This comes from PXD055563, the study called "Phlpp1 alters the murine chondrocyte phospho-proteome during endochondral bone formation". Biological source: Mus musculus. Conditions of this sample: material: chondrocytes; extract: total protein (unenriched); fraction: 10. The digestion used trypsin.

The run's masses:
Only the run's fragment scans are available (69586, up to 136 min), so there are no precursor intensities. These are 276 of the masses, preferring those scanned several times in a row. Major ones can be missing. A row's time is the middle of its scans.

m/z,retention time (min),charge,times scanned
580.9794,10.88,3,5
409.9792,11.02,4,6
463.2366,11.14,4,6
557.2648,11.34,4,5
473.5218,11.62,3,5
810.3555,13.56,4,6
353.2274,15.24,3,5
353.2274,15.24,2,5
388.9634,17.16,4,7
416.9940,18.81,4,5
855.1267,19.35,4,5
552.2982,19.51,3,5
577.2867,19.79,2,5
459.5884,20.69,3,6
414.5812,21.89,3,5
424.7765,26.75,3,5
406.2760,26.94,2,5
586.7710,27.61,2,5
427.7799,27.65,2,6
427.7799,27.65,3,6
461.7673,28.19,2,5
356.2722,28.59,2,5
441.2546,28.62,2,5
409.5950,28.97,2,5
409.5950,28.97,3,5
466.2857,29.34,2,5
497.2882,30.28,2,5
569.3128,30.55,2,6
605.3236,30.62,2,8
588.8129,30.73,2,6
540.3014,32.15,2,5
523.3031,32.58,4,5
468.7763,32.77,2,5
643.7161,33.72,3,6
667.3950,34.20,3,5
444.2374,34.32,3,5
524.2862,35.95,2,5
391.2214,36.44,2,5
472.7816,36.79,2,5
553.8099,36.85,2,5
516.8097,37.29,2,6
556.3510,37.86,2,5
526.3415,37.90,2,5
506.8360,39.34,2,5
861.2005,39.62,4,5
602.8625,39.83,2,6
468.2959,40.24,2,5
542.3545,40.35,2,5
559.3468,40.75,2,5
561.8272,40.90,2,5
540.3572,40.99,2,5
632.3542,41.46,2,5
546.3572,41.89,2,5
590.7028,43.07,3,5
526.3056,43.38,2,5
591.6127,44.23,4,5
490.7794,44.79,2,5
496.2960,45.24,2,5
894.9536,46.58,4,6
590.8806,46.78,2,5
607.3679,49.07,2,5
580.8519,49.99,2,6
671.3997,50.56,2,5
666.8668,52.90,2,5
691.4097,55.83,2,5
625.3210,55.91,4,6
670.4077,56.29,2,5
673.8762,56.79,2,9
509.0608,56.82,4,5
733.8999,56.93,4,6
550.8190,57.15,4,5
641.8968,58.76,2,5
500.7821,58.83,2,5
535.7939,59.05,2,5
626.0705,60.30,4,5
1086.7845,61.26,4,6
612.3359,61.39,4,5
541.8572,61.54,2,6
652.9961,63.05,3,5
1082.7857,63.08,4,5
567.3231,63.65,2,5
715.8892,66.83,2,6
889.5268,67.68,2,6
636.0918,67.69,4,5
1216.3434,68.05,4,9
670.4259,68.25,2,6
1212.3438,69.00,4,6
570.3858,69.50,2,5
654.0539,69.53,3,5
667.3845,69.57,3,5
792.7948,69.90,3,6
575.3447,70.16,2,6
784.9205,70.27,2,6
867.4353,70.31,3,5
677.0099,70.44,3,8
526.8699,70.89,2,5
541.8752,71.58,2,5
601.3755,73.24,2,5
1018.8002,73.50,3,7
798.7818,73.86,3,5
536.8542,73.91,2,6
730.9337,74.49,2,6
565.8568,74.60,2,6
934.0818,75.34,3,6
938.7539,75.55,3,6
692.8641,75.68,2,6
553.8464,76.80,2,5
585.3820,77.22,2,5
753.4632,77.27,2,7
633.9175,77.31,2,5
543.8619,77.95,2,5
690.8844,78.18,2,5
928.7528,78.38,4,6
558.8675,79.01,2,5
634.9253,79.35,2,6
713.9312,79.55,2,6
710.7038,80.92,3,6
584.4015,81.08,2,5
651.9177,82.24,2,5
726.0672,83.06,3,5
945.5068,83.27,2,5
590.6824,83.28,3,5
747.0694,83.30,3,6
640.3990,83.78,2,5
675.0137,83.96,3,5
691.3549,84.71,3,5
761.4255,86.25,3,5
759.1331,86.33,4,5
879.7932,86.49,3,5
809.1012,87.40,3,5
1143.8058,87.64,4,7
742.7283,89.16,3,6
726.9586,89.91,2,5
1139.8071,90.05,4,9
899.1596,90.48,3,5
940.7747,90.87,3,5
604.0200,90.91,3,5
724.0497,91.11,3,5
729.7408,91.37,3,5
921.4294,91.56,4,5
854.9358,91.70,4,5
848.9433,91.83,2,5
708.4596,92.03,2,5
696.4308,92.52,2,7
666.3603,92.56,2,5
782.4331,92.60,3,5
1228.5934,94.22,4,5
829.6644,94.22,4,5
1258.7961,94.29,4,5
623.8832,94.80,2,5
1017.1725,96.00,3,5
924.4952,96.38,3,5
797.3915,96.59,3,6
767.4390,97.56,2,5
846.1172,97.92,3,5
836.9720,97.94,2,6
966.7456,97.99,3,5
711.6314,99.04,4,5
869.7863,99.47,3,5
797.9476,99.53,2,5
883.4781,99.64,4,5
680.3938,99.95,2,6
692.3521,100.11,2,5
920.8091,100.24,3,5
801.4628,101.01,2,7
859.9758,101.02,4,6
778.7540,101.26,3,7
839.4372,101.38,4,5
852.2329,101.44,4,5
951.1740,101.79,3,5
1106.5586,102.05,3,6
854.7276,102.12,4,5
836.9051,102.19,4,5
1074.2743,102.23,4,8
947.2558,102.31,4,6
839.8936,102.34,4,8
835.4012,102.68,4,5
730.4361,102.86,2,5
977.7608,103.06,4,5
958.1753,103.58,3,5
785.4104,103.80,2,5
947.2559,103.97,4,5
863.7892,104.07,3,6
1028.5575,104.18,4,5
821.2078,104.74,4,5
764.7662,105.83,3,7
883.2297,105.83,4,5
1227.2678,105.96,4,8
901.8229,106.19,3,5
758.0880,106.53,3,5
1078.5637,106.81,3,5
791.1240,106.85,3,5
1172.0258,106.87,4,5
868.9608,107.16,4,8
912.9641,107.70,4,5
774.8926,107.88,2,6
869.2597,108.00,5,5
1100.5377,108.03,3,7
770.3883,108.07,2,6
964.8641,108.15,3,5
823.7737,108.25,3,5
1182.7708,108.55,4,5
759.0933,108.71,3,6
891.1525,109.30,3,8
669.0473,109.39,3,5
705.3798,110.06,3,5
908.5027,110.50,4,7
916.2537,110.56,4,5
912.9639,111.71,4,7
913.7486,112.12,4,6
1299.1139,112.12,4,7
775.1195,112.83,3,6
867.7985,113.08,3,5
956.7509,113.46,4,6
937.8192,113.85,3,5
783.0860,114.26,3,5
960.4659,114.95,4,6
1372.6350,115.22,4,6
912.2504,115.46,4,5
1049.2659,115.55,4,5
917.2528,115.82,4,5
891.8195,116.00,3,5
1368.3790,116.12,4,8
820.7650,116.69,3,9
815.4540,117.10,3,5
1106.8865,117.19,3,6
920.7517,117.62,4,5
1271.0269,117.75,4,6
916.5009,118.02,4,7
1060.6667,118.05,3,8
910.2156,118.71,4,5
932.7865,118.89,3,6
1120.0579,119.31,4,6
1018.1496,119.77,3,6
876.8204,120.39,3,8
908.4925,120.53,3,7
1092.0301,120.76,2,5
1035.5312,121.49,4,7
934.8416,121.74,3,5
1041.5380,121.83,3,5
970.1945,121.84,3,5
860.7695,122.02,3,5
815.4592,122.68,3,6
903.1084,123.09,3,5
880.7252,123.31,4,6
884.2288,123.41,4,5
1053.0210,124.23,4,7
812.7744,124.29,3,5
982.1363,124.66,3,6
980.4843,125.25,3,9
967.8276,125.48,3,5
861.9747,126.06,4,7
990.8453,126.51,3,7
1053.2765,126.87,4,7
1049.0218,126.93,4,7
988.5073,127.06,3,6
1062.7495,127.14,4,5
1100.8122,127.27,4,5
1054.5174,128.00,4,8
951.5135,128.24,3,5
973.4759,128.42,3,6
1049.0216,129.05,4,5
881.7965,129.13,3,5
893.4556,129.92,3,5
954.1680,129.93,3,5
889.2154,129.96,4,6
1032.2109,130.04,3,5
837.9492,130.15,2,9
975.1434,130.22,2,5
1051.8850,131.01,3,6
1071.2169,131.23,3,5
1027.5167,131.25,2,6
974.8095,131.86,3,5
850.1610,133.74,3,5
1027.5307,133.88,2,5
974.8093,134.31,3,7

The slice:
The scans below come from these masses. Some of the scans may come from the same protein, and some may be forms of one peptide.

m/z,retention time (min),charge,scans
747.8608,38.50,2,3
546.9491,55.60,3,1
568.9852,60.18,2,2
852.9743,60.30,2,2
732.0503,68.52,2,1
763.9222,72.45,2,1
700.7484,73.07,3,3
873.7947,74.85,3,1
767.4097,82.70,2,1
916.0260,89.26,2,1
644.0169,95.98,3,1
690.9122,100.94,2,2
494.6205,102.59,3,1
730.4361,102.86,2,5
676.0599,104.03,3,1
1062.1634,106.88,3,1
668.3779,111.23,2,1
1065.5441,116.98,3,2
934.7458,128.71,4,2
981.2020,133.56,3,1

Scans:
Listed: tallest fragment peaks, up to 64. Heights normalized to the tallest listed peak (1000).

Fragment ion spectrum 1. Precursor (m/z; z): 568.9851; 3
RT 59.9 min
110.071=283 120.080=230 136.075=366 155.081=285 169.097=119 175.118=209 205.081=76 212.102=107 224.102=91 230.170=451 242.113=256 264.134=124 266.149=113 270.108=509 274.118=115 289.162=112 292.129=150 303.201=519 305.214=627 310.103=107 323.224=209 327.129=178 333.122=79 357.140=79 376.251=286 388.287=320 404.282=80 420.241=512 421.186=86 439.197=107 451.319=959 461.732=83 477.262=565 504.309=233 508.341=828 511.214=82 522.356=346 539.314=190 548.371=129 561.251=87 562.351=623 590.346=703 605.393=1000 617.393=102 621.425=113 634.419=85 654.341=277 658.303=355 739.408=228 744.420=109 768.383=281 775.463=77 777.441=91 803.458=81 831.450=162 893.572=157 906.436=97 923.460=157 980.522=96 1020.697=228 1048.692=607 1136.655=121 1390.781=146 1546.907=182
Fragment annotation:
m/z 224.10: internal-PGS-H2O
m/z 242.11: internal-PGS
m/z 270.11: internal-PGD
m/z 303.20: y3(2+)
m/z 305.21: whole tag
m/z 327.13: internal-GDPG
m/z 357.14: internal-SPGD
m/z 420.24: b1
m/z 451.32: y1
m/z 477.26: b2
m/z 508.34: y2
m/z 511.21: internal-PGSPGD
m/z 562.35: a3
m/z 590.35: b3
m/z 605.39: y3
m/z 744.42: b5
m/z 777.44: y5
m/z 803.46: a6
m/z 831.45: b6
Possible sequences:
1) (tmtpro)-DGIPGSPGDPGK(tmtpro) (confidence 99%)
Protein: Collagen alpha-3(VI) chain (Col6a3, E9PWQ3)

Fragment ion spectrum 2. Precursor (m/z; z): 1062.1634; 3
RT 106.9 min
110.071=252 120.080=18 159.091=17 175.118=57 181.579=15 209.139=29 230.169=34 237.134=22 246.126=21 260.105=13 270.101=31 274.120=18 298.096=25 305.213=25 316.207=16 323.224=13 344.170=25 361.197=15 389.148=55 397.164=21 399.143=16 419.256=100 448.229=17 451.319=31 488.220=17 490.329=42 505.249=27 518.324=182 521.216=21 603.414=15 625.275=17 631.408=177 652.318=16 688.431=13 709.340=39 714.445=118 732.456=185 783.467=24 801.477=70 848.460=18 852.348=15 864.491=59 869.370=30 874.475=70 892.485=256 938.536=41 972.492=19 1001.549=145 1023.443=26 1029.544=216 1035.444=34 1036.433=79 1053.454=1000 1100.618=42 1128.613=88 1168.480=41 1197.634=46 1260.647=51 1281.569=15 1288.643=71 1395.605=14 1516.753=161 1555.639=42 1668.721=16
Fragment annotation:
m/z 110.07: imm(H)
m/z 120.08: imm(F)
m/z 159.09: imm(W)
m/z 175.12: y1
m/z 209.14: internal-HV-CO
m/z 237.13: internal-HV
m/z 246.13: internal-C(cam)L-CO
m/z 260.11: internal-VC(cam)
m/z 270.10: internal-C(cam)H-CO
m/z 274.12: internal-C(cam)L
m/z 298.10: internal-C(cam)H
m/z 305.21: whole tag
m/z 344.17: y2-NH3
m/z 361.20: y2
m/z 389.15: internal-C(cam)LD
m/z 397.16: internal-C(cam)HV
m/z 399.14: internal-TC(cam)H
m/z 419.26: b1
m/z 448.23: y3
m/z 488.22: y4-NH3
m/z 490.33: a2
m/z 505.25: y4
m/z 518.32: b2
m/z 603.41: a3
m/z 631.41: b3
m/z 652.32: y5
m/z 709.34: y6
m/z 714.45: b4-H2O
m/z 732.46: b4
m/z 852.35: y7-NH3
m/z 864.49: a5
m/z 869.37: y7
m/z 874.48: b5-H2O
m/z 892.49: b5
m/z 1001.55: a6
m/z 1029.54: b6
m/z 1035.44: y9-H2O
m/z 1036.43: y9-NH3
m/z 1053.45: y9
m/z 1100.62: a7
m/z 1128.61: b7
m/z 1168.48: y10
m/z 1260.65: a8
m/z 1281.57: y11
m/z 1288.64: b8
m/z 1395.61: y12
m/z 1516.75: b10
m/z 1555.64: y13
m/z 1668.72: y14
Possible sequences:
1) (tmtpro)-NVLTC(cam)HVC(cam)LDIC(cam)NIDPSC(cam)GFGSWR (confidence 99%)
Protein: Collagen alpha-3(VI) chain (Col6a3, E9PWQ3)

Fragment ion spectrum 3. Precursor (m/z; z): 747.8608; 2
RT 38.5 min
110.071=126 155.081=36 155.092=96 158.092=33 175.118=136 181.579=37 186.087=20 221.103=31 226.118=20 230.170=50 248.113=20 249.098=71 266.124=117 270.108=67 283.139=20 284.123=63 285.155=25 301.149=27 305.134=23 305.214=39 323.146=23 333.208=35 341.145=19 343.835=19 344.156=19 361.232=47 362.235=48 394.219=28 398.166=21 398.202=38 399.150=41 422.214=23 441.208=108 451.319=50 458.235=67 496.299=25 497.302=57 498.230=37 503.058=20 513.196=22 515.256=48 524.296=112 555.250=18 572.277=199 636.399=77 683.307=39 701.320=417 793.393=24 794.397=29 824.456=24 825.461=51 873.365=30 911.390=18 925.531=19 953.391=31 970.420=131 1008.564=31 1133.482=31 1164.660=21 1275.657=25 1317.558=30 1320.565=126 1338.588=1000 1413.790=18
Fragment annotation:
m/z 158.09: y1-NH3
m/z 175.12: y1
m/z 270.11: internal-PGD
m/z 284.12: internal-PGE
m/z 305.21: whole tag
m/z 341.15: internal-EGGP
m/z 344.16: y3-NH3
m/z 362.24: b1
m/z 399.15: internal-PGDE
m/z 441.21: y4-NH3
m/z 458.24: y4
m/z 497.30: a2
m/z 498.23: y5-NH3
m/z 513.20: internal-PGDEGG
m/z 515.26: y5
m/z 555.25: y6-NH3
m/z 572.28: y6
m/z 683.31: y7-H2O
m/z 701.32: y7
m/z 794.40: b5
m/z 873.37: y9
m/z 953.39: y10-NH3
m/z 970.42: y10
m/z 1133.48: y11
Possible sequences:
1) (tmtpro)-GYPGDEGGPGER (confidence 99%)
Protein: Collagen alpha-3(VI) chain (Col6a3, E9PWQ3)

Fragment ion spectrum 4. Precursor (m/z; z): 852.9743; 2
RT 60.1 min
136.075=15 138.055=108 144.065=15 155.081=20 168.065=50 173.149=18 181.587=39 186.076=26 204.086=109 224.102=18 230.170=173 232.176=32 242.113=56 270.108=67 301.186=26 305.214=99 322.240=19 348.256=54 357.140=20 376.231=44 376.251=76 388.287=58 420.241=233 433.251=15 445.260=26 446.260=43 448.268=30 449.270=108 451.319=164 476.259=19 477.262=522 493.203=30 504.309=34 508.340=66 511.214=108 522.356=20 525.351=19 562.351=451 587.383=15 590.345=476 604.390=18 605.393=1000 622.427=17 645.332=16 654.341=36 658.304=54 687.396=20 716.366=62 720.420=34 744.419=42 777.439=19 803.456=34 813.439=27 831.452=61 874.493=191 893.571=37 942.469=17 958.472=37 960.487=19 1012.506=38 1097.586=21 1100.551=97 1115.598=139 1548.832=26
Same neutral mass as scan 1, at another charge and at about the same time. The peaks in common include scan 1's b2, b3, b5, b6, y1, y2, y3 and y5.
Fragment annotation:
m/z 155.08: internal-PG
m/z 224.10: internal-PGS-H2O
m/z 242.11: internal-PGS
m/z 270.11: internal-PGD
m/z 305.21: whole tag
m/z 357.14: internal-SPGD
m/z 420.24: b1
m/z 449.27: a2
m/z 451.32: y1
m/z 477.26: b2
m/z 508.34: y2
m/z 511.21: internal-PGSPGD
m/z 562.35: a3
m/z 587.38: y3-H2O
m/z 590.35: b3
m/z 605.39: y3
m/z 687.40: b4
m/z 720.42: y4
m/z 744.42: b5
m/z 777.44: y5
m/z 803.46: a6
m/z 813.44: b6-H2O
m/z 831.45: b6
m/z 874.49: y6
m/z 1097.59: y9-H2O
m/z 1100.55: b9
m/z 1115.60: y9
Possible sequences:
1) (tmtpro)-DGIPGSPGDPGK(tmtpro) (confidence 99%)
Protein: Collagen alpha-3(VI) chain (Col6a3, E9PWQ3)

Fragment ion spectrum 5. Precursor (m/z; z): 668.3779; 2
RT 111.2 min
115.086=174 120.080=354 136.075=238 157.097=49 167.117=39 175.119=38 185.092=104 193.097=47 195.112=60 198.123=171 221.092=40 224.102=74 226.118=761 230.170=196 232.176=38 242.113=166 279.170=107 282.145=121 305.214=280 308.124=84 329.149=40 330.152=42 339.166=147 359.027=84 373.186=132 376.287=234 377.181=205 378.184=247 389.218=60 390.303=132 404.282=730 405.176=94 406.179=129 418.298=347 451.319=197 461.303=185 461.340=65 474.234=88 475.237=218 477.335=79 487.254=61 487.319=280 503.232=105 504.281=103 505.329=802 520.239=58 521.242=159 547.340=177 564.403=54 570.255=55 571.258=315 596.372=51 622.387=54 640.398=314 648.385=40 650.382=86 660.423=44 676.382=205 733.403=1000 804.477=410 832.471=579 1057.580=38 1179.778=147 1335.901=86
Fragment annotation:
m/z 120.08: imm(F)
m/z 279.17: y2
m/z 305.21: whole tag
m/z 373.19: internal-PQF
m/z 389.22: y3-H2O
m/z 390.30: a1
m/z 418.30: b1
m/z 487.25: y4-NH3
m/z 504.28: y4
m/z 547.34: b2
m/z 648.39: a3
m/z 676.38: b3
m/z 733.40: b4
m/z 804.48: a5
m/z 832.47: b5
m/z 1057.58: b7
Possible sequences:
1) (tmtpro)-IEEGVPQFL (confidence 99%)
Protein: Collagen alpha-3(VI) chain (Col6a3, E9PWQ3)

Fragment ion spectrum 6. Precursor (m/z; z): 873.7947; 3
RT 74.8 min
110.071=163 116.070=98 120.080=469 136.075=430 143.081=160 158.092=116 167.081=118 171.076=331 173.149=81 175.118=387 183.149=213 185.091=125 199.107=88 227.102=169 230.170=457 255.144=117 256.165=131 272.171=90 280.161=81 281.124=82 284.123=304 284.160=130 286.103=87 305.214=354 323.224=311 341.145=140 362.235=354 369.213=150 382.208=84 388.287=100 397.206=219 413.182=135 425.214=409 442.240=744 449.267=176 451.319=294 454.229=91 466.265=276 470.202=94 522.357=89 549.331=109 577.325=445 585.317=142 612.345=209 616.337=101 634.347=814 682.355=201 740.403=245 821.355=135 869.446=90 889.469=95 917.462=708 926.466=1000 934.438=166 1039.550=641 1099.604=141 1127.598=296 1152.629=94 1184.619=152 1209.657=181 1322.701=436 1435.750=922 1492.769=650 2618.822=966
Fragment annotation:
m/z 143.08: internal-GP(ox)-CO
m/z 158.09: y1-NH3
m/z 171.08: internal-GP(ox)
m/z 175.12: y1
m/z 199.11: internal-P(ox)P(ox)-CO
m/z 227.10: internal-P(ox)P(ox)
m/z 255.14: y2-NH3
m/z 272.17: y2
m/z 284.12: internal-GP(ox)P(ox)
m/z 284.16: internal-IGP(ox)
m/z 305.21: whole tag
m/z 341.15: internal-GP(ox)P(ox)G
m/z 362.24: b1
m/z 397.21: internal-IGP(ox)P(ox)
m/z 425.21: y4-NH3
m/z 442.24: y4
m/z 449.27: b2
m/z 549.33: a3
m/z 577.33: b3
m/z 612.35: y6
m/z 616.34: b4-H2O
m/z 634.35: b4
m/z 740.40: y7
m/z 869.45: y8
m/z 889.47: a7
m/z 917.46: b7
m/z 926.47: y9
m/z 1039.55: y10
m/z 1099.60: a9
m/z 1127.60: b9
m/z 1152.63: y11
m/z 1184.62: b10
m/z 1209.66: y12
m/z 1322.70: y13
m/z 1435.75: y14
m/z 1492.77: y15
Possible sequences:
1) (tmtpro)-GSQGP(ox)P(ox)GPIGP(ox)P(ox)GLIGEQGIP(ox)GPR (confidence 70%)
Protein: Collagen alpha-3(VI) chain (Col6a3, E9PWQ3), if the peptide is right

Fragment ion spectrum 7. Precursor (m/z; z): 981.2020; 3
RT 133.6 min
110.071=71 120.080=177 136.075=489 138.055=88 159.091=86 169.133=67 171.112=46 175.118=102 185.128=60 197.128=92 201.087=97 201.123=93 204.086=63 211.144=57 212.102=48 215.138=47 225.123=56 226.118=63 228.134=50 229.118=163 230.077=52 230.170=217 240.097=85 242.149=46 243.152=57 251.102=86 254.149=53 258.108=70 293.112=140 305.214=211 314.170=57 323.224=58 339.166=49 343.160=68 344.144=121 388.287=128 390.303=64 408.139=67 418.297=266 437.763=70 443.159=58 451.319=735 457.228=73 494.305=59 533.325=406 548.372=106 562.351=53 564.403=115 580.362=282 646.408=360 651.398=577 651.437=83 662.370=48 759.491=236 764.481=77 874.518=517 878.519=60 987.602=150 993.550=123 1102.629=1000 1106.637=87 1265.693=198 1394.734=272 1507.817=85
Fragment annotation:
m/z 136.08: imm(Y)
m/z 185.13: internal-LA
m/z 201.09: internal-AE
m/z 201.12: internal-N(deam)L-CO
m/z 228.13: internal-NI
m/z 229.12: internal-N(deam)L
m/z 230.08: internal-DN
m/z 240.10: internal-EQ-H2O
m/z 242.15: internal-QL
m/z 258.11: internal-EQ
m/z 293.11: internal-YE
m/z 305.21: whole tag
m/z 314.17: internal-ELA
m/z 343.16: internal-LDN
m/z 344.14: internal-DLD
m/z 390.30: a1
m/z 408.14: internal-DYE
m/z 418.30: b1
m/z 451.32: y1
m/z 457.23: internal-N(deam)LLD
m/z 533.33: b2
m/z 562.35: y2-H2O
m/z 580.36: y2
m/z 646.41: b3
m/z 651.40: y3
m/z 759.49: b4
m/z 764.48: y4
m/z 874.52: b5
m/z 878.52: y5
m/z 987.60: b6
m/z 993.55: y6
m/z 1102.63: b7
m/z 1106.64: y7
m/z 1265.69: b8
m/z 1394.73: b9
m/z 1507.82: b10
Possible sequences:
1) (tmtpro)-LN(deam)LLDLDYELAEQLDNIAEK(tmtpro) (confidence 99%)
Protein: Collagen alpha-3(VI) chain (Col6a3, E9PWQ3)

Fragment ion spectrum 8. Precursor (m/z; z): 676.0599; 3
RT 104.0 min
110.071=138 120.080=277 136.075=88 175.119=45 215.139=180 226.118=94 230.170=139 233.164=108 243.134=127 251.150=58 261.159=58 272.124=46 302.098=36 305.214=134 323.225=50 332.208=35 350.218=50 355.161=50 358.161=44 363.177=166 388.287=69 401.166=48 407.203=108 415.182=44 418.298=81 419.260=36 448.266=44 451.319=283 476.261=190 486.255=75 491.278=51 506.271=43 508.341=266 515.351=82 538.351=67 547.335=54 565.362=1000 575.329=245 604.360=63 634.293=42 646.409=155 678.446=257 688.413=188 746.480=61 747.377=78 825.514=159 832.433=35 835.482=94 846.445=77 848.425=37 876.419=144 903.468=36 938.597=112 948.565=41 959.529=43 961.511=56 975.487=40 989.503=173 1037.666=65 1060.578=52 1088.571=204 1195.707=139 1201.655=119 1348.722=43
Fragment annotation:
m/z 110.07: imm(H)
m/z 120.08: imm(F)
m/z 215.14: a2
m/z 226.12: internal-PQ
m/z 233.16: internal-LF-CO
m/z 243.13: b2
m/z 251.15: internal-HL
m/z 261.16: internal-LF
m/z 272.12: internal-DGV
m/z 302.10: internal-EDG
m/z 305.21: whole tag
m/z 350.22: internal-HLV
m/z 358.16: b3
m/z 363.18: internal-PQH
m/z 401.17: internal-EDGV
m/z 415.18: b4
m/z 451.32: y1
m/z 476.26: internal-PQHL
m/z 486.26: b9-H2O(2+)
m/z 508.34: y2
m/z 565.36: y3
m/z 575.33: internal-PQHLV
m/z 678.45: y4
m/z 688.41: internal-PQHLVL
m/z 825.51: y5
m/z 848.43: a8
m/z 876.42: b8
m/z 938.60: y6
m/z 961.51: a9
m/z 989.50: b9
m/z 1037.67: y7
m/z 1060.58: a10
m/z 1088.57: b10
m/z 1201.66: b11
m/z 1348.72: b12
Possible sequences:
1) IEDGVPQHLVLFLGGK(tmtpro) (confidence 99%)
Protein: Collagen alpha-3(VI) chain (Col6a3, E9PWQ3)

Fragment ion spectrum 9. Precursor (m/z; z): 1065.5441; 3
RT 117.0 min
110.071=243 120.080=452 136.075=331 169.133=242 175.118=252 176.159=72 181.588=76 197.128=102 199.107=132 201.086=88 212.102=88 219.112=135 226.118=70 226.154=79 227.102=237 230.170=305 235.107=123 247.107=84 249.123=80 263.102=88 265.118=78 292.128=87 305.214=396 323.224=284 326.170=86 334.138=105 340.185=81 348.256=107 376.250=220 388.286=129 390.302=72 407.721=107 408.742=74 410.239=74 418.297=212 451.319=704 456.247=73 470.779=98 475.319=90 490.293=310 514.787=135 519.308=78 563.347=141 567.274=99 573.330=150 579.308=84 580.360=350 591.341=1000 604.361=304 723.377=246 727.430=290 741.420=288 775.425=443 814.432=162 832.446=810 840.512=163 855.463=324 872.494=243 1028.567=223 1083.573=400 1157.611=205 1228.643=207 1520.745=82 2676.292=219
Fragment annotation:
m/z 120.08: imm(F)
m/z 136.08: imm(Y)
m/z 169.13: internal-PV-CO
m/z 197.13: internal-PV
m/z 199.11: internal-TP
m/z 201.09: internal-EA
m/z 219.11: internal-AF
m/z 226.12: internal-QP
m/z 227.10: internal-PE
m/z 235.11: internal-FD-CO
m/z 263.10: internal-FD
m/z 292.13: internal-YQ
m/z 305.21: whole tag
m/z 326.17: internal-PVE
m/z 334.14: internal-AFD
m/z 340.19: internal-PEL
m/z 348.26: a1
m/z 376.25: b1
m/z 451.32: y1
m/z 490.29: b2
m/z 563.35: a3
m/z 567.27: internal-PSGPVE
m/z 573.33: b3-H2O
m/z 580.36: y2
m/z 591.34: b3
m/z 727.43: y3
m/z 775.43: b5
m/z 814.43: b6-H2O
m/z 832.45: b6
m/z 840.51: y4
m/z 1028.57: b8
m/z 1157.61: b9
m/z 1228.64: b10
Possible sequences:
1) (tmtpro)-ANTPSGPVEAFDFAEYQPELFEK(tmtpro) (confidence 99%)
Protein: Collagen alpha-3(VI) chain (Col6a3, E9PWQ3)

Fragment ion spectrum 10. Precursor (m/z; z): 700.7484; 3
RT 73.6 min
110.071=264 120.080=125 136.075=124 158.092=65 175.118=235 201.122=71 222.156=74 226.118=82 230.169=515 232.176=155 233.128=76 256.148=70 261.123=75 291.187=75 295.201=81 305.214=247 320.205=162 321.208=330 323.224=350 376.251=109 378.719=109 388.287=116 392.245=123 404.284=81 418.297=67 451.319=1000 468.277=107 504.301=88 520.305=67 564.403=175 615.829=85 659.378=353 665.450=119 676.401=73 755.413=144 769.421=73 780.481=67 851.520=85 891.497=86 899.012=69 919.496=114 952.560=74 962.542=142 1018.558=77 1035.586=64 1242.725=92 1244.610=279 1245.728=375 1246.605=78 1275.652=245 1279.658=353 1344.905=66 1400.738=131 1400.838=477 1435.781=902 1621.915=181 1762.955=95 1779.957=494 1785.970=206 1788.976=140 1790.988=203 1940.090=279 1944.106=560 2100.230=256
Fragment annotation:
m/z 136.08: imm(Y)
m/z 305.21: whole tag
m/z 378.72: b4-NH3(2+)
m/z 392.25: b1
m/z 451.32: y1
m/z 520.31: b2
m/z 564.40: y2
m/z 659.38: b3-NH3
m/z 665.45: y3
m/z 676.40: b3
m/z 780.48: y4
m/z 851.52: y5
m/z 919.50: b5-NH3
m/z 952.56: y6
m/z 1018.56: b6-NH3
m/z 1035.59: b6
m/z 1435.78: b10
m/z 2100.23: parent
Possible sequences:
1) (tmtpro)-SQRPYVLTADTLK(tmtpro) (confidence 99%)
Protein: Collagen alpha-3(VI) chain (Col6a3, E9PWQ3)

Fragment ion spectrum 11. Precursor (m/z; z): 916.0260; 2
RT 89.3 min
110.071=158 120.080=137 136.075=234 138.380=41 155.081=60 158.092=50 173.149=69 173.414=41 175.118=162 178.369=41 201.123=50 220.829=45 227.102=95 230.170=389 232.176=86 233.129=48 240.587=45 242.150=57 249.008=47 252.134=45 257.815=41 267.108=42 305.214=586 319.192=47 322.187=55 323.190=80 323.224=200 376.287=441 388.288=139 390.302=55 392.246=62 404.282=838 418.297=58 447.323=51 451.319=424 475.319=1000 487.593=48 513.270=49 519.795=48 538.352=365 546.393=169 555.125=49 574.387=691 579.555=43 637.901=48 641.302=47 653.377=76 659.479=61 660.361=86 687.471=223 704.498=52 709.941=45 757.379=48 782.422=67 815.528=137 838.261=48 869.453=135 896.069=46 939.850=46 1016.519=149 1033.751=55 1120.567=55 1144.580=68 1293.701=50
Fragment annotation:
m/z 120.08: imm(F)
m/z 242.15: internal-IQ
m/z 305.21: whole tag
m/z 376.29: a1
m/z 404.28: b1
m/z 447.32: a2
m/z 451.32: y1
m/z 475.32: b2
m/z 538.35: y2
m/z 546.39: a3
m/z 574.39: b3
m/z 653.38: y3
m/z 659.48: a4
m/z 687.47: b4
m/z 782.42: y4
m/z 815.53: b5
m/z 869.45: y5
m/z 1016.52: y6
m/z 1144.58: y7
m/z 1293.70: b9
Possible sequences:
1) (tmtpro)-VAVIQFSEDSK(tmtpro) (confidence 99%)
Protein: Collagen alpha-3(VI) chain (Col6a3, E9PWQ3)

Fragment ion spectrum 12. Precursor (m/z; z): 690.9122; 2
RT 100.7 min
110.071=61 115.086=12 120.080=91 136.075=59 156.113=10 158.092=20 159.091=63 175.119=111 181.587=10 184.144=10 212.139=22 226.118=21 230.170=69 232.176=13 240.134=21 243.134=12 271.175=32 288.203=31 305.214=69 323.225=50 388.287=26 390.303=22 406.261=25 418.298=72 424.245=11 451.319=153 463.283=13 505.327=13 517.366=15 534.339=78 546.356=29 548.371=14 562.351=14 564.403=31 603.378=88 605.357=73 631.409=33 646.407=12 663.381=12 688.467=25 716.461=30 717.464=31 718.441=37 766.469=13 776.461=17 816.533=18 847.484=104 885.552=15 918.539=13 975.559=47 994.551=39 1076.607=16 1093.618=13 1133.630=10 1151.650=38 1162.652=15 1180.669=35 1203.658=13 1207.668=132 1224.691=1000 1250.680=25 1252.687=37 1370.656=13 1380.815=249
Fragment annotation:
m/z 120.08: imm(F)
m/z 158.09: y1-NH3
m/z 175.12: y1
m/z 271.18: y2-NH3
m/z 288.20: y2
m/z 305.21: whole tag
m/z 406.26: b1
m/z 463.28: b2
m/z 534.34: y4
m/z 605.36: b4
m/z 663.38: y5
m/z 718.44: b5
m/z 776.46: y6
m/z 847.48: b6
m/z 918.54: y8
m/z 975.56: y9
m/z 994.55: b7
m/z 1093.62: b8
m/z 1380.82: parent
Possible sequences:
1) (tmtpro)-TGAALEFVLR (confidence 99%)
Protein: Collagen alpha-3(VI) chain (Col6a3, E9PWQ3)

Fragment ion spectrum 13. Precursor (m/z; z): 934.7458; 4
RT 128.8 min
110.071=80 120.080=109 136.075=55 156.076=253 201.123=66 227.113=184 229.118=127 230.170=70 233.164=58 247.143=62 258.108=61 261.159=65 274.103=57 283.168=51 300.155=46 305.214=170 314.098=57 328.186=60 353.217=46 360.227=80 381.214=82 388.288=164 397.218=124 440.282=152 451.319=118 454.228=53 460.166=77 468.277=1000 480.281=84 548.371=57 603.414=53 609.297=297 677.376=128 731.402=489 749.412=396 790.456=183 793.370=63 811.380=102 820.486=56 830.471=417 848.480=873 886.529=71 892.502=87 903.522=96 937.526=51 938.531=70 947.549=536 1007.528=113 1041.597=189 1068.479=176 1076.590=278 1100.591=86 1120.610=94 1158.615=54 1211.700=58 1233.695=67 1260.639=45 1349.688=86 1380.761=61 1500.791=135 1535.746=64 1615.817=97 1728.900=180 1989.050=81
Fragment annotation:
m/z 110.07: imm(H)
m/z 120.08: imm(F)
m/z 136.08: imm(Y)
m/z 156.08: y1
m/z 201.12: internal-VE-CO
m/z 227.11: y2
m/z 229.12: internal-VE
m/z 233.16: internal-FL-CO
m/z 247.14: internal-VF
m/z 258.11: internal-DAA
m/z 261.16: internal-FL
m/z 274.10: internal-SDA
m/z 300.16: internal-ADI
m/z 305.21: whole tag
m/z 328.19: internal-VVE
m/z 360.23: internal-IVF
m/z 381.21: internal-PPSV
m/z 397.22: y4
m/z 440.28: a1
m/z 454.23: internal-PDGIA
m/z 468.28: b1
m/z 480.28: internal-PPSVV
m/z 603.41: internal-AVK(tmtpro)
m/z 609.30: y6
m/z 731.40: b4-H2O
m/z 749.41: b4
m/z 820.49: a5
m/z 830.47: b5-H2O
m/z 848.48: b5
m/z 947.55: b6
m/z 1041.60: y7
m/z 1076.59: b7
m/z 1158.62: y19(2+)
m/z 1211.70: y9
m/z 1260.64: b9-H2O
m/z 1349.69: b10
m/z 1500.79: y12
m/z 1535.75: b12
m/z 1615.82: y13
m/z 1728.90: y14
m/z 1989.05: y16
Possible sequences:
1) (tmtpro)-YPPSVVESDAADIVFLIDSSDAVK(tmtpro)PDGIAH (confidence 99%)
Protein: Collagen alpha-3(VI) chain (Col6a3, E9PWQ3)

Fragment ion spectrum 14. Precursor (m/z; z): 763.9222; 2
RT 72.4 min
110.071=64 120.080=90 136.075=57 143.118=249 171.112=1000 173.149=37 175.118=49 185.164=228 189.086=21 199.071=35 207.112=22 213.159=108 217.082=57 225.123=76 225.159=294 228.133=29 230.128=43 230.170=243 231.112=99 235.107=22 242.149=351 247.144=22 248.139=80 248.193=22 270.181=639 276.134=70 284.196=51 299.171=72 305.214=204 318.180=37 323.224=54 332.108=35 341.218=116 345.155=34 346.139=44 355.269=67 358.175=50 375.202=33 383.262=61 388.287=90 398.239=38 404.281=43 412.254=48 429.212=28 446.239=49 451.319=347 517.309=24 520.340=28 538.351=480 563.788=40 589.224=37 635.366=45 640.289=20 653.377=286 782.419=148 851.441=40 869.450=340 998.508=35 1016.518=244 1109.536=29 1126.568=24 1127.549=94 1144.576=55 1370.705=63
Against scan 11, the neutral mass is about 304.21 Da lighter. The peaks in common include scan 11's y1, y2, y3, y4, y5, y6 and y7. Moved by the same mass: scan 11's b2 to 171.11, b3 to 270.18, b4 to 383.26.
Fragment annotation:
m/z 120.08: imm(F)
m/z 143.12: a2
m/z 171.11: b2
m/z 185.16: internal-VI-CO
m/z 189.09: internal-SE-CO
m/z 199.07: internal-SE-H2O
m/z 207.11: internal-FS-CO
m/z 213.16: internal-VI
m/z 217.08: internal-SE
m/z 235.11: internal-FS
m/z 242.15: internal-IQ
m/z 248.14: internal-QF-CO
m/z 270.18: b3
m/z 276.13: internal-QF
m/z 284.20: internal-AVI
m/z 305.21: whole tag
m/z 332.11: internal-SED
m/z 341.22: internal-VIQ
m/z 355.27: a4
m/z 383.26: b4
m/z 412.25: internal-AVIQ
m/z 451.32: y1
m/z 520.34: y2-H2O
m/z 538.35: y2
m/z 563.79: y7-H2O(2+)
m/z 635.37: y3-H2O
m/z 653.38: y3
m/z 782.42: y4
m/z 851.44: y5-H2O
m/z 869.45: y5
m/z 998.51: y6-H2O
m/z 1016.52: y6
m/z 1126.57: y7-H2O
m/z 1127.55: y7-NH3
m/z 1144.58: y7
Possible sequences:
1) VAVIQFSEDSK(tmtpro) (confidence 99%)
Protein: Collagen alpha-3(VI) chain (Col6a3, E9PWQ3)

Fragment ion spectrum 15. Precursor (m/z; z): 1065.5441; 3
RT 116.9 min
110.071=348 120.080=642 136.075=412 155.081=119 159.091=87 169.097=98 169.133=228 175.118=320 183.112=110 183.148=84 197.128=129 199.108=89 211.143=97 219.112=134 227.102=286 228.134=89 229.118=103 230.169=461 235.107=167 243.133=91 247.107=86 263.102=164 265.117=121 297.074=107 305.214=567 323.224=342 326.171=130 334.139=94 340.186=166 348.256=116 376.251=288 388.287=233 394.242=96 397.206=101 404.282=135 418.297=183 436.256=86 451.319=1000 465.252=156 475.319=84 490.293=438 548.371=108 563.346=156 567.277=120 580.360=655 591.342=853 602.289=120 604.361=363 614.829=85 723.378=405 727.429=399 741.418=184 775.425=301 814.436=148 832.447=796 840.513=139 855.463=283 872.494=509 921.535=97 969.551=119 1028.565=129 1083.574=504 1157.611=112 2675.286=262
The same precursor as scan 9 and at about the same time. The peaks in common include scan 9's b5, b6, b8, b9, y1, y2, y3 and y4.
Fragment annotation:
m/z 120.08: imm(F)
m/z 136.08: imm(Y)
m/z 155.08: internal-GP
m/z 169.13: internal-PV-CO
m/z 197.13: internal-PV
m/z 199.11: internal-TP
m/z 219.11: internal-AF
m/z 227.10: internal-PE
m/z 229.12: internal-VE
m/z 235.11: internal-FD-CO
m/z 243.13: internal-EL
m/z 263.10: internal-FD
m/z 305.21: whole tag
m/z 326.17: internal-PVE
m/z 334.14: internal-AFD
m/z 340.19: internal-PEL
m/z 348.26: a1
m/z 376.25: b1
m/z 397.21: internal-PVEA
m/z 451.32: y1
m/z 490.29: b2
m/z 563.35: a3
m/z 567.28: internal-PSGPVE
m/z 580.36: y2
m/z 591.34: b3
m/z 727.43: y3
m/z 775.43: b5
m/z 814.44: b6-H2O
m/z 832.45: b6
m/z 840.51: y4
m/z 969.55: y5
m/z 1028.57: b8
m/z 1157.61: b9
Possible sequences:
1) (tmtpro)-ANTPSGPVEAFDFAEYQPELFEK(tmtpro) (confidence 99%)
Protein: Collagen alpha-3(VI) chain (Col6a3, E9PWQ3)

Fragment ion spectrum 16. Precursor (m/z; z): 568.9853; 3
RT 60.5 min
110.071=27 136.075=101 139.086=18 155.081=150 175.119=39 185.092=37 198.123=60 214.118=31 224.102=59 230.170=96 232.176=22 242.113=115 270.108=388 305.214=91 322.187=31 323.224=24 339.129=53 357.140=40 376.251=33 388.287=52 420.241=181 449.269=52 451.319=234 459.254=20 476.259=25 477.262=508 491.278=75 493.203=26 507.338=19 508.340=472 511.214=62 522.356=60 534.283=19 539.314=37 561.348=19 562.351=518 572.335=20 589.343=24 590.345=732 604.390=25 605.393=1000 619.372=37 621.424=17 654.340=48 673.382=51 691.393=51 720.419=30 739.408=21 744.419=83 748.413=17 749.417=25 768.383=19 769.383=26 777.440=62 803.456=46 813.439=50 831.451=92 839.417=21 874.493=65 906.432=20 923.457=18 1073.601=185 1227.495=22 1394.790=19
Same neutral mass as scan 4, at another charge and at about the same time. The peaks in common include scan 4's b5, b6, y1, y2, y3, y4, y5 and y6.
Fragment annotation:
m/z 155.08: internal-PG
m/z 185.09: internal-SP
m/z 224.10: internal-PGS-H2O
m/z 242.11: internal-PGS
m/z 270.11: internal-PGD
m/z 305.21: whole tag
m/z 357.14: internal-SPGD
m/z 420.24: b1
m/z 449.27: a2
m/z 451.32: y1
m/z 459.25: b2-H2O
m/z 477.26: b2
m/z 508.34: y2
m/z 511.21: internal-PGSPGD
m/z 562.35: a3
m/z 572.34: b3-H2O
m/z 590.35: b3
m/z 605.39: y3
m/z 720.42: y4
m/z 744.42: b5
m/z 777.44: y5
m/z 803.46: a6
m/z 813.44: b6-H2O
m/z 831.45: b6
m/z 874.49: y6
Possible sequences:
1) (tmtpro)-DGIPGSPGDPGK(tmtpro) (confidence 99%)
Protein: Collagen alpha-3(VI) chain (Col6a3, E9PWQ3)

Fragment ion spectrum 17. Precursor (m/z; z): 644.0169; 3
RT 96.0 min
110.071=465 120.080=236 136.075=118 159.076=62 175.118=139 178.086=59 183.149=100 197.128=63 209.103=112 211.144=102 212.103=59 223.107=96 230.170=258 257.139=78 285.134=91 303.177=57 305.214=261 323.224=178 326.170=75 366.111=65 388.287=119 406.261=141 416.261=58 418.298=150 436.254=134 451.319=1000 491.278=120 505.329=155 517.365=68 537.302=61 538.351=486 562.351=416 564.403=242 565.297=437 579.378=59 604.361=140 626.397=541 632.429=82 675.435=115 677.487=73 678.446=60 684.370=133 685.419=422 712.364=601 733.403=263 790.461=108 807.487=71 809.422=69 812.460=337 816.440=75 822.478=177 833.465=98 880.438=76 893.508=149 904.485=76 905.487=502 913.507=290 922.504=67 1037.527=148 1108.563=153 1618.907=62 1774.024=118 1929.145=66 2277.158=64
Fragment annotation:
m/z 110.07: imm(H)
m/z 120.08: imm(F)
m/z 183.15: internal-PL-CO
m/z 209.10: internal-AH
m/z 211.14: internal-PL
m/z 257.14: internal-HF-CO
m/z 285.13: internal-HF
m/z 305.21: whole tag
m/z 326.17: internal-PLN(deam)
m/z 436.25: b1
m/z 451.32: y1
m/z 537.30: a2
m/z 538.35: y2
m/z 565.30: b2
m/z 684.37: a3
m/z 685.42: y3
m/z 712.36: b3
m/z 809.42: b4
m/z 822.48: y4
m/z 893.51: y5
m/z 904.49: b5-H2O
m/z 922.50: b5
m/z 1037.53: b6
m/z 1108.56: b7
Possible sequences:
1) (tmtpro)-MEFPLN(deam)AHFSK(tmtpro) (confidence 99%)
Protein: Collagen alpha-3(VI) chain (Col6a3, E9PWQ3)

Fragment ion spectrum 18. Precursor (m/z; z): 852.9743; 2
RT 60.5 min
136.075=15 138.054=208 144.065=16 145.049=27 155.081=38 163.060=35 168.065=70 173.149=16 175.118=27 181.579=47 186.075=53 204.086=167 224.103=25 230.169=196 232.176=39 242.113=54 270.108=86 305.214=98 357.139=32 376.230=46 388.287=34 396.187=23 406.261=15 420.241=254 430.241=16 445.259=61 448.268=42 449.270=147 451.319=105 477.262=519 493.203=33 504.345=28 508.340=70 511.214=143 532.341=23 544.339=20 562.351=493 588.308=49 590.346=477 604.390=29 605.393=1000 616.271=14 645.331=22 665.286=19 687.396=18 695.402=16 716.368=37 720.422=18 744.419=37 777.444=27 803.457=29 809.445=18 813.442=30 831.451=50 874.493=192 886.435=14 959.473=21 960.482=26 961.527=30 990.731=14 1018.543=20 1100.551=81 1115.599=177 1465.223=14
Same precursor as scan 4 and at about the same time. The peaks in common include scan 4's b9, y1, y2, y3, y4, y5, y6 and y9.
Fragment annotation:
m/z 155.08: internal-PG
m/z 224.10: internal-PGS-H2O
m/z 242.11: internal-PGS
m/z 270.11: internal-PGD
m/z 305.21: whole tag
m/z 357.14: internal-SPGD
m/z 396.19: internal-PGSPG
m/z 420.24: b1
m/z 449.27: a2
m/z 451.32: y1
m/z 477.26: b2
m/z 508.34: y2
m/z 511.21: internal-PGSPGD
m/z 562.35: a3
m/z 590.35: b3
m/z 605.39: y3
m/z 687.40: b4
m/z 720.42: y4
m/z 744.42: b5
m/z 777.44: y5
m/z 803.46: a6
m/z 813.44: b6-H2O
m/z 831.45: b6
m/z 874.49: y6
m/z 961.53: y7
m/z 1018.54: y8
m/z 1100.55: b9
m/z 1115.60: y9
Possible sequences:
1) (tmtpro)-DGIPGSPGDPGK(tmtpro) (confidence 99%)
Protein: Collagen alpha-3(VI) chain (Col6a3, E9PWQ3)

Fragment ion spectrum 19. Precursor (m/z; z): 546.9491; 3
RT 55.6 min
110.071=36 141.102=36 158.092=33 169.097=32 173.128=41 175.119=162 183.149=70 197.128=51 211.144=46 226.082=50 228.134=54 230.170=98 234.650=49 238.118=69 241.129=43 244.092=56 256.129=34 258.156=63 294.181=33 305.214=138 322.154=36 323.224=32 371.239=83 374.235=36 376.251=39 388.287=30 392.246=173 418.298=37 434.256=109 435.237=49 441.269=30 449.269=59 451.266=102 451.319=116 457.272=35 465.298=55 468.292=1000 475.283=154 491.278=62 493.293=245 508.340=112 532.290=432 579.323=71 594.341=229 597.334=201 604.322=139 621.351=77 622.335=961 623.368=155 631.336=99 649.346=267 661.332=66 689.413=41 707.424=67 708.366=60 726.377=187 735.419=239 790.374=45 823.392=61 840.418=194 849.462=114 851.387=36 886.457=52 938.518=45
Fragment annotation:
m/z 158.09: y1-NH3
m/z 175.12: y1
m/z 183.15: internal-PL-CO
m/z 211.14: internal-PL
m/z 226.08: internal-NE-H2O
m/z 228.13: internal-LN
m/z 244.09: internal-NE
m/z 258.16: y2-CH4SO
m/z 305.21: whole tag
m/z 322.15: y2
m/z 371.24: y3-CH4SO
m/z 392.25: b1
m/z 435.24: y3
m/z 465.30: a2
m/z 468.29: y4-CH4SO
m/z 475.28: b2-H2O
m/z 493.29: b2
m/z 532.29: y4
m/z 594.34: a3
m/z 597.33: y5-CH4SO
m/z 604.32: b3-H2O
m/z 622.34: b3
m/z 661.33: y5
m/z 707.42: a4
m/z 726.38: y6-CH4SO
m/z 735.42: b4
m/z 790.37: y6
m/z 840.42: y7-CH4SO
m/z 849.46: b5
Possible sequences:
1) (tmtpro)-STELNEEPLM(ox)R (confidence 99%)
Protein: Collagen alpha-3(VI) chain (Col6a3, E9PWQ3)

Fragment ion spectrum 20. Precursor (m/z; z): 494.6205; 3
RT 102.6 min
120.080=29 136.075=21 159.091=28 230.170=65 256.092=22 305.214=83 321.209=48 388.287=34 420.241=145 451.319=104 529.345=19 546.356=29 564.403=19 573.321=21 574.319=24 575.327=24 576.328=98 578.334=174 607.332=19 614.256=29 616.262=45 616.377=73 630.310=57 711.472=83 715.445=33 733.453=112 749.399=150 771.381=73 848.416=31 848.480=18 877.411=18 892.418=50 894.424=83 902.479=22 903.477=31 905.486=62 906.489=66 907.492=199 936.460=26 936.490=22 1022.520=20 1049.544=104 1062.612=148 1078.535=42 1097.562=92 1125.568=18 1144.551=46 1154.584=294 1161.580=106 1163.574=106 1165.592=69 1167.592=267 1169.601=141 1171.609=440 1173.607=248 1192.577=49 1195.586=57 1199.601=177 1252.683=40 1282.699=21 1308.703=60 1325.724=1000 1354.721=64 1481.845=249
Fragment annotation:
m/z 120.08: imm(F)
m/z 305.21: whole tag
m/z 420.24: b1
m/z 451.32: y1
m/z 564.40: y2
m/z 711.47: y3
m/z 771.38: b4
m/z 848.48: y4
m/z 1062.61: y6
m/z 1481.85: parent
Possible sequences:
1) (tmtpro)-DLTDFLK(tmtpro) + a sodium ion in place of a proton (+21.982 Da) (site open) (confidence 40%)
Protein: Collagen alpha-3(VI) chain (Col6a3, E9PWQ3), if the peptide is right

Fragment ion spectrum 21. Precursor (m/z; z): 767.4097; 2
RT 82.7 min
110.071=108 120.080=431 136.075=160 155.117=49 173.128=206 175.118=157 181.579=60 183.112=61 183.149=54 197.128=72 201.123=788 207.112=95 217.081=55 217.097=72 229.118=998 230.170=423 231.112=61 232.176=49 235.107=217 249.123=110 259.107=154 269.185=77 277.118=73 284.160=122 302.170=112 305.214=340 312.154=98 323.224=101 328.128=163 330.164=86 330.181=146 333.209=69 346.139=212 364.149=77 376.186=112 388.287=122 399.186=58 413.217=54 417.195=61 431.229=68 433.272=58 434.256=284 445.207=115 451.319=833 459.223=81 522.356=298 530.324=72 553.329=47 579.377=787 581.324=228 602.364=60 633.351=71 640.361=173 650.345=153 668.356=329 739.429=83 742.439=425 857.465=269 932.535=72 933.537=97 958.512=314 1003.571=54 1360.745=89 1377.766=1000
Fragment annotation:
m/z 120.08: imm(F)
m/z 136.08: imm(Y)
m/z 201.12: a2
m/z 207.11: internal-FS-CO
m/z 217.08: internal-TD
m/z 217.10: internal-FS-H2O
m/z 229.12: b2
m/z 235.11: internal-FS
m/z 249.12: internal-EF-CO
m/z 259.11: internal-EF-H2O
m/z 277.12: internal-EF
m/z 284.16: internal-SLT-H2O
m/z 302.17: internal-SLT
m/z 305.21: whole tag
m/z 312.15: internal-LTD-H2O
m/z 330.16: internal-LTD
m/z 346.14: internal-EFS-H2O
m/z 364.15: internal-EFS
m/z 376.19: b3
m/z 417.20: internal-SLTD
m/z 445.21: b4-H2O
m/z 451.32: y1
m/z 522.36: y2
m/z 579.38: y3
m/z 742.44: y4
m/z 857.47: y5
m/z 958.51: y6
Possible sequences:
1) VEFSLTDYGAK(tmtpro) (confidence 99%)
Protein: Collagen alpha-3(VI) chain (Col6a3, E9PWQ3)

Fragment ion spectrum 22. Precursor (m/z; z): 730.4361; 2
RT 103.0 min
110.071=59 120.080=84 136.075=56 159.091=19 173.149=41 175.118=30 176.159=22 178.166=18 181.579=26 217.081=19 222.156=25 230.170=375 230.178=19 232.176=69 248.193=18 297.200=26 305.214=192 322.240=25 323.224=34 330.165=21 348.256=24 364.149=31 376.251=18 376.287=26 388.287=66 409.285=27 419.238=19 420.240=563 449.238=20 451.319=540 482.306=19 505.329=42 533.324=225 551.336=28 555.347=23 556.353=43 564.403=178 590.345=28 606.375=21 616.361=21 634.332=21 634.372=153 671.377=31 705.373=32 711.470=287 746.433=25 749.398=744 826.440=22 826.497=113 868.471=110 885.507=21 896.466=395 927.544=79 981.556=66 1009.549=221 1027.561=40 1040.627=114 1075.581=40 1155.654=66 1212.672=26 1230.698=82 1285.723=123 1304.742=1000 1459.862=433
Fragment annotation:
m/z 120.08: imm(F)
m/z 217.08: internal-TD
m/z 305.21: whole tag
m/z 330.17: internal-LTD
m/z 364.15: internal-TDF
m/z 420.24: b1
m/z 451.32: y1
m/z 505.33: a2
m/z 533.32: b2
m/z 564.40: y2
m/z 606.38: a3
m/z 616.36: b3-H2O
m/z 634.37: b3
m/z 711.47: y3
m/z 749.40: b4
m/z 826.50: y4
m/z 868.47: a5
m/z 896.47: b5
m/z 927.54: y5
m/z 981.56: a6
m/z 1009.55: b6
m/z 1040.63: y6
m/z 1459.86: parent
Possible sequences:
1) (tmtpro)-DLTDFLK(tmtpro) (confidence 99%)
Protein: Collagen alpha-3(VI) chain (Col6a3, E9PWQ3)

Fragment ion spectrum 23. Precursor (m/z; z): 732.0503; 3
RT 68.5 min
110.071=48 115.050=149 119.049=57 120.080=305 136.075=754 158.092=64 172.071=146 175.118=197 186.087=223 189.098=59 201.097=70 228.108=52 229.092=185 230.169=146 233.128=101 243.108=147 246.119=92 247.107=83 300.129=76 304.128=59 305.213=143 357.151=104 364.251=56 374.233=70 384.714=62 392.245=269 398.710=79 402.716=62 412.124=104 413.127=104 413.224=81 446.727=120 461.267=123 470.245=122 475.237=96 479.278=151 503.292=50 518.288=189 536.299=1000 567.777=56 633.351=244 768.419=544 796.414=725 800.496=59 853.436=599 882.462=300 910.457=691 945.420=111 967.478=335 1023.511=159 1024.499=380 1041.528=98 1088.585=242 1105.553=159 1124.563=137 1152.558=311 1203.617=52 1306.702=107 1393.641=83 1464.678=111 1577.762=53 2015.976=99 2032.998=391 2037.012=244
Fragment annotation:
m/z 158.09: y1-NH3
m/z 175.12: y1
m/z 305.21: whole tag
m/z 402.72: b5(2+)
m/z 503.29: y4
m/z 800.50: y7
m/z 1088.59: y9
m/z 1105.55: b8
m/z 1203.62: y10
m/z 1393.64: b10
m/z 1464.68: b11
m/z 1577.76: b12
Possible sequences:
1) (tmtpro)-GNRGDSVDQC(cam)ALIQSIR isolated at M+1 (confidence 90%)
Protein: Collagen alpha-3(VI) chain (Col6a3, E9PWQ3)

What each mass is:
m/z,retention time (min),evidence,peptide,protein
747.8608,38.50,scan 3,(tmtpro)-GYPGDEGGPGER,Col6a3
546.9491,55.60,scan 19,(tmtpro)-STELNEEPLM(ox)R,Col6a3
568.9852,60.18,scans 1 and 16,(tmtpro)-DGIPGSPGDPGK(tmtpro),Col6a3
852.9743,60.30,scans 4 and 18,(tmtpro)-DGIPGSPGDPGK(tmtpro),Col6a3
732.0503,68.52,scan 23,(tmtpro)-GNRGDSVDQC(cam)ALIQSIR isolated at M+1,Col6a3
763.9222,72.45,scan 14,VAVIQFSEDSK(tmtpro),Col6a3
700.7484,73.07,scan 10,(tmtpro)-SQRPYVLTADTLK(tmtpro),Col6a3
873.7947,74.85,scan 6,(tmtpro)-GSQGP(ox)P(ox)GPIGP(ox)P(ox)GLIGEQGIP(ox)GPR (uncertain),"Col6a3, if the peptide is right"
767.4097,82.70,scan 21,VEFSLTDYGAK(tmtpro),Col6a3
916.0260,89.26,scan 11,(tmtpro)-VAVIQFSEDSK(tmtpro),Col6a3
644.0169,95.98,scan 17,(tmtpro)-MEFPLN(deam)AHFSK(tmtpro),Col6a3
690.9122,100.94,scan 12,(tmtpro)-TGAALEFVLR,Col6a3
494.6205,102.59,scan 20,"(tmtpro)-DLTDFLK(tmtpro), carrying a sodium ion in place of a proton (+21.982 Da) at an undetermined site (only a guess)","Col6a3, if the peptide is right"
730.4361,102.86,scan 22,(tmtpro)-DLTDFLK(tmtpro),Col6a3
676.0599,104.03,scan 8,IEDGVPQHLVLFLGGK(tmtpro),Col6a3
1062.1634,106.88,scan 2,(tmtpro)-NVLTC(cam)HVC(cam)LDIC(cam)NIDPSC(cam)GFGSWR,Col6a3
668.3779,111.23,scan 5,(tmtpro)-IEEGVPQFL,Col6a3
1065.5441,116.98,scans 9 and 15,(tmtpro)-ANTPSGPVEAFDFAEYQPELFEK(tmtpro),Col6a3
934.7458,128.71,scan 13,(tmtpro)-YPPSVVESDAADIVFLIDSSDAVK(tmtpro)PDGIAH,Col6a3
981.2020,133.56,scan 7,(tmtpro)-LN(deam)LLDLDYELAEQLDNIAEK(tmtpro),Col6a3

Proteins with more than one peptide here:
- Scans 1, 2, 3, 4, 5, 7, 8, 9, 10, 11, 12, 13, 14, 15, 16, 17, 18, 19, 21, 22 and 23: 16 peptides of Collagen alpha-3(VI) chain (Col6a3, E9PWQ3). These scans cover residues 1105-1114, 1268-1289, 1329-1337, 1422-1451, 1533-1548, 1888-1910, 1916-1928, 2005-2024, 2059-2070, 2182-2193, 2365-2381, 2570-2600, 2682-2692 and 2798-2808 of its 3284 residues. Scans 6 and 20 may belong here too.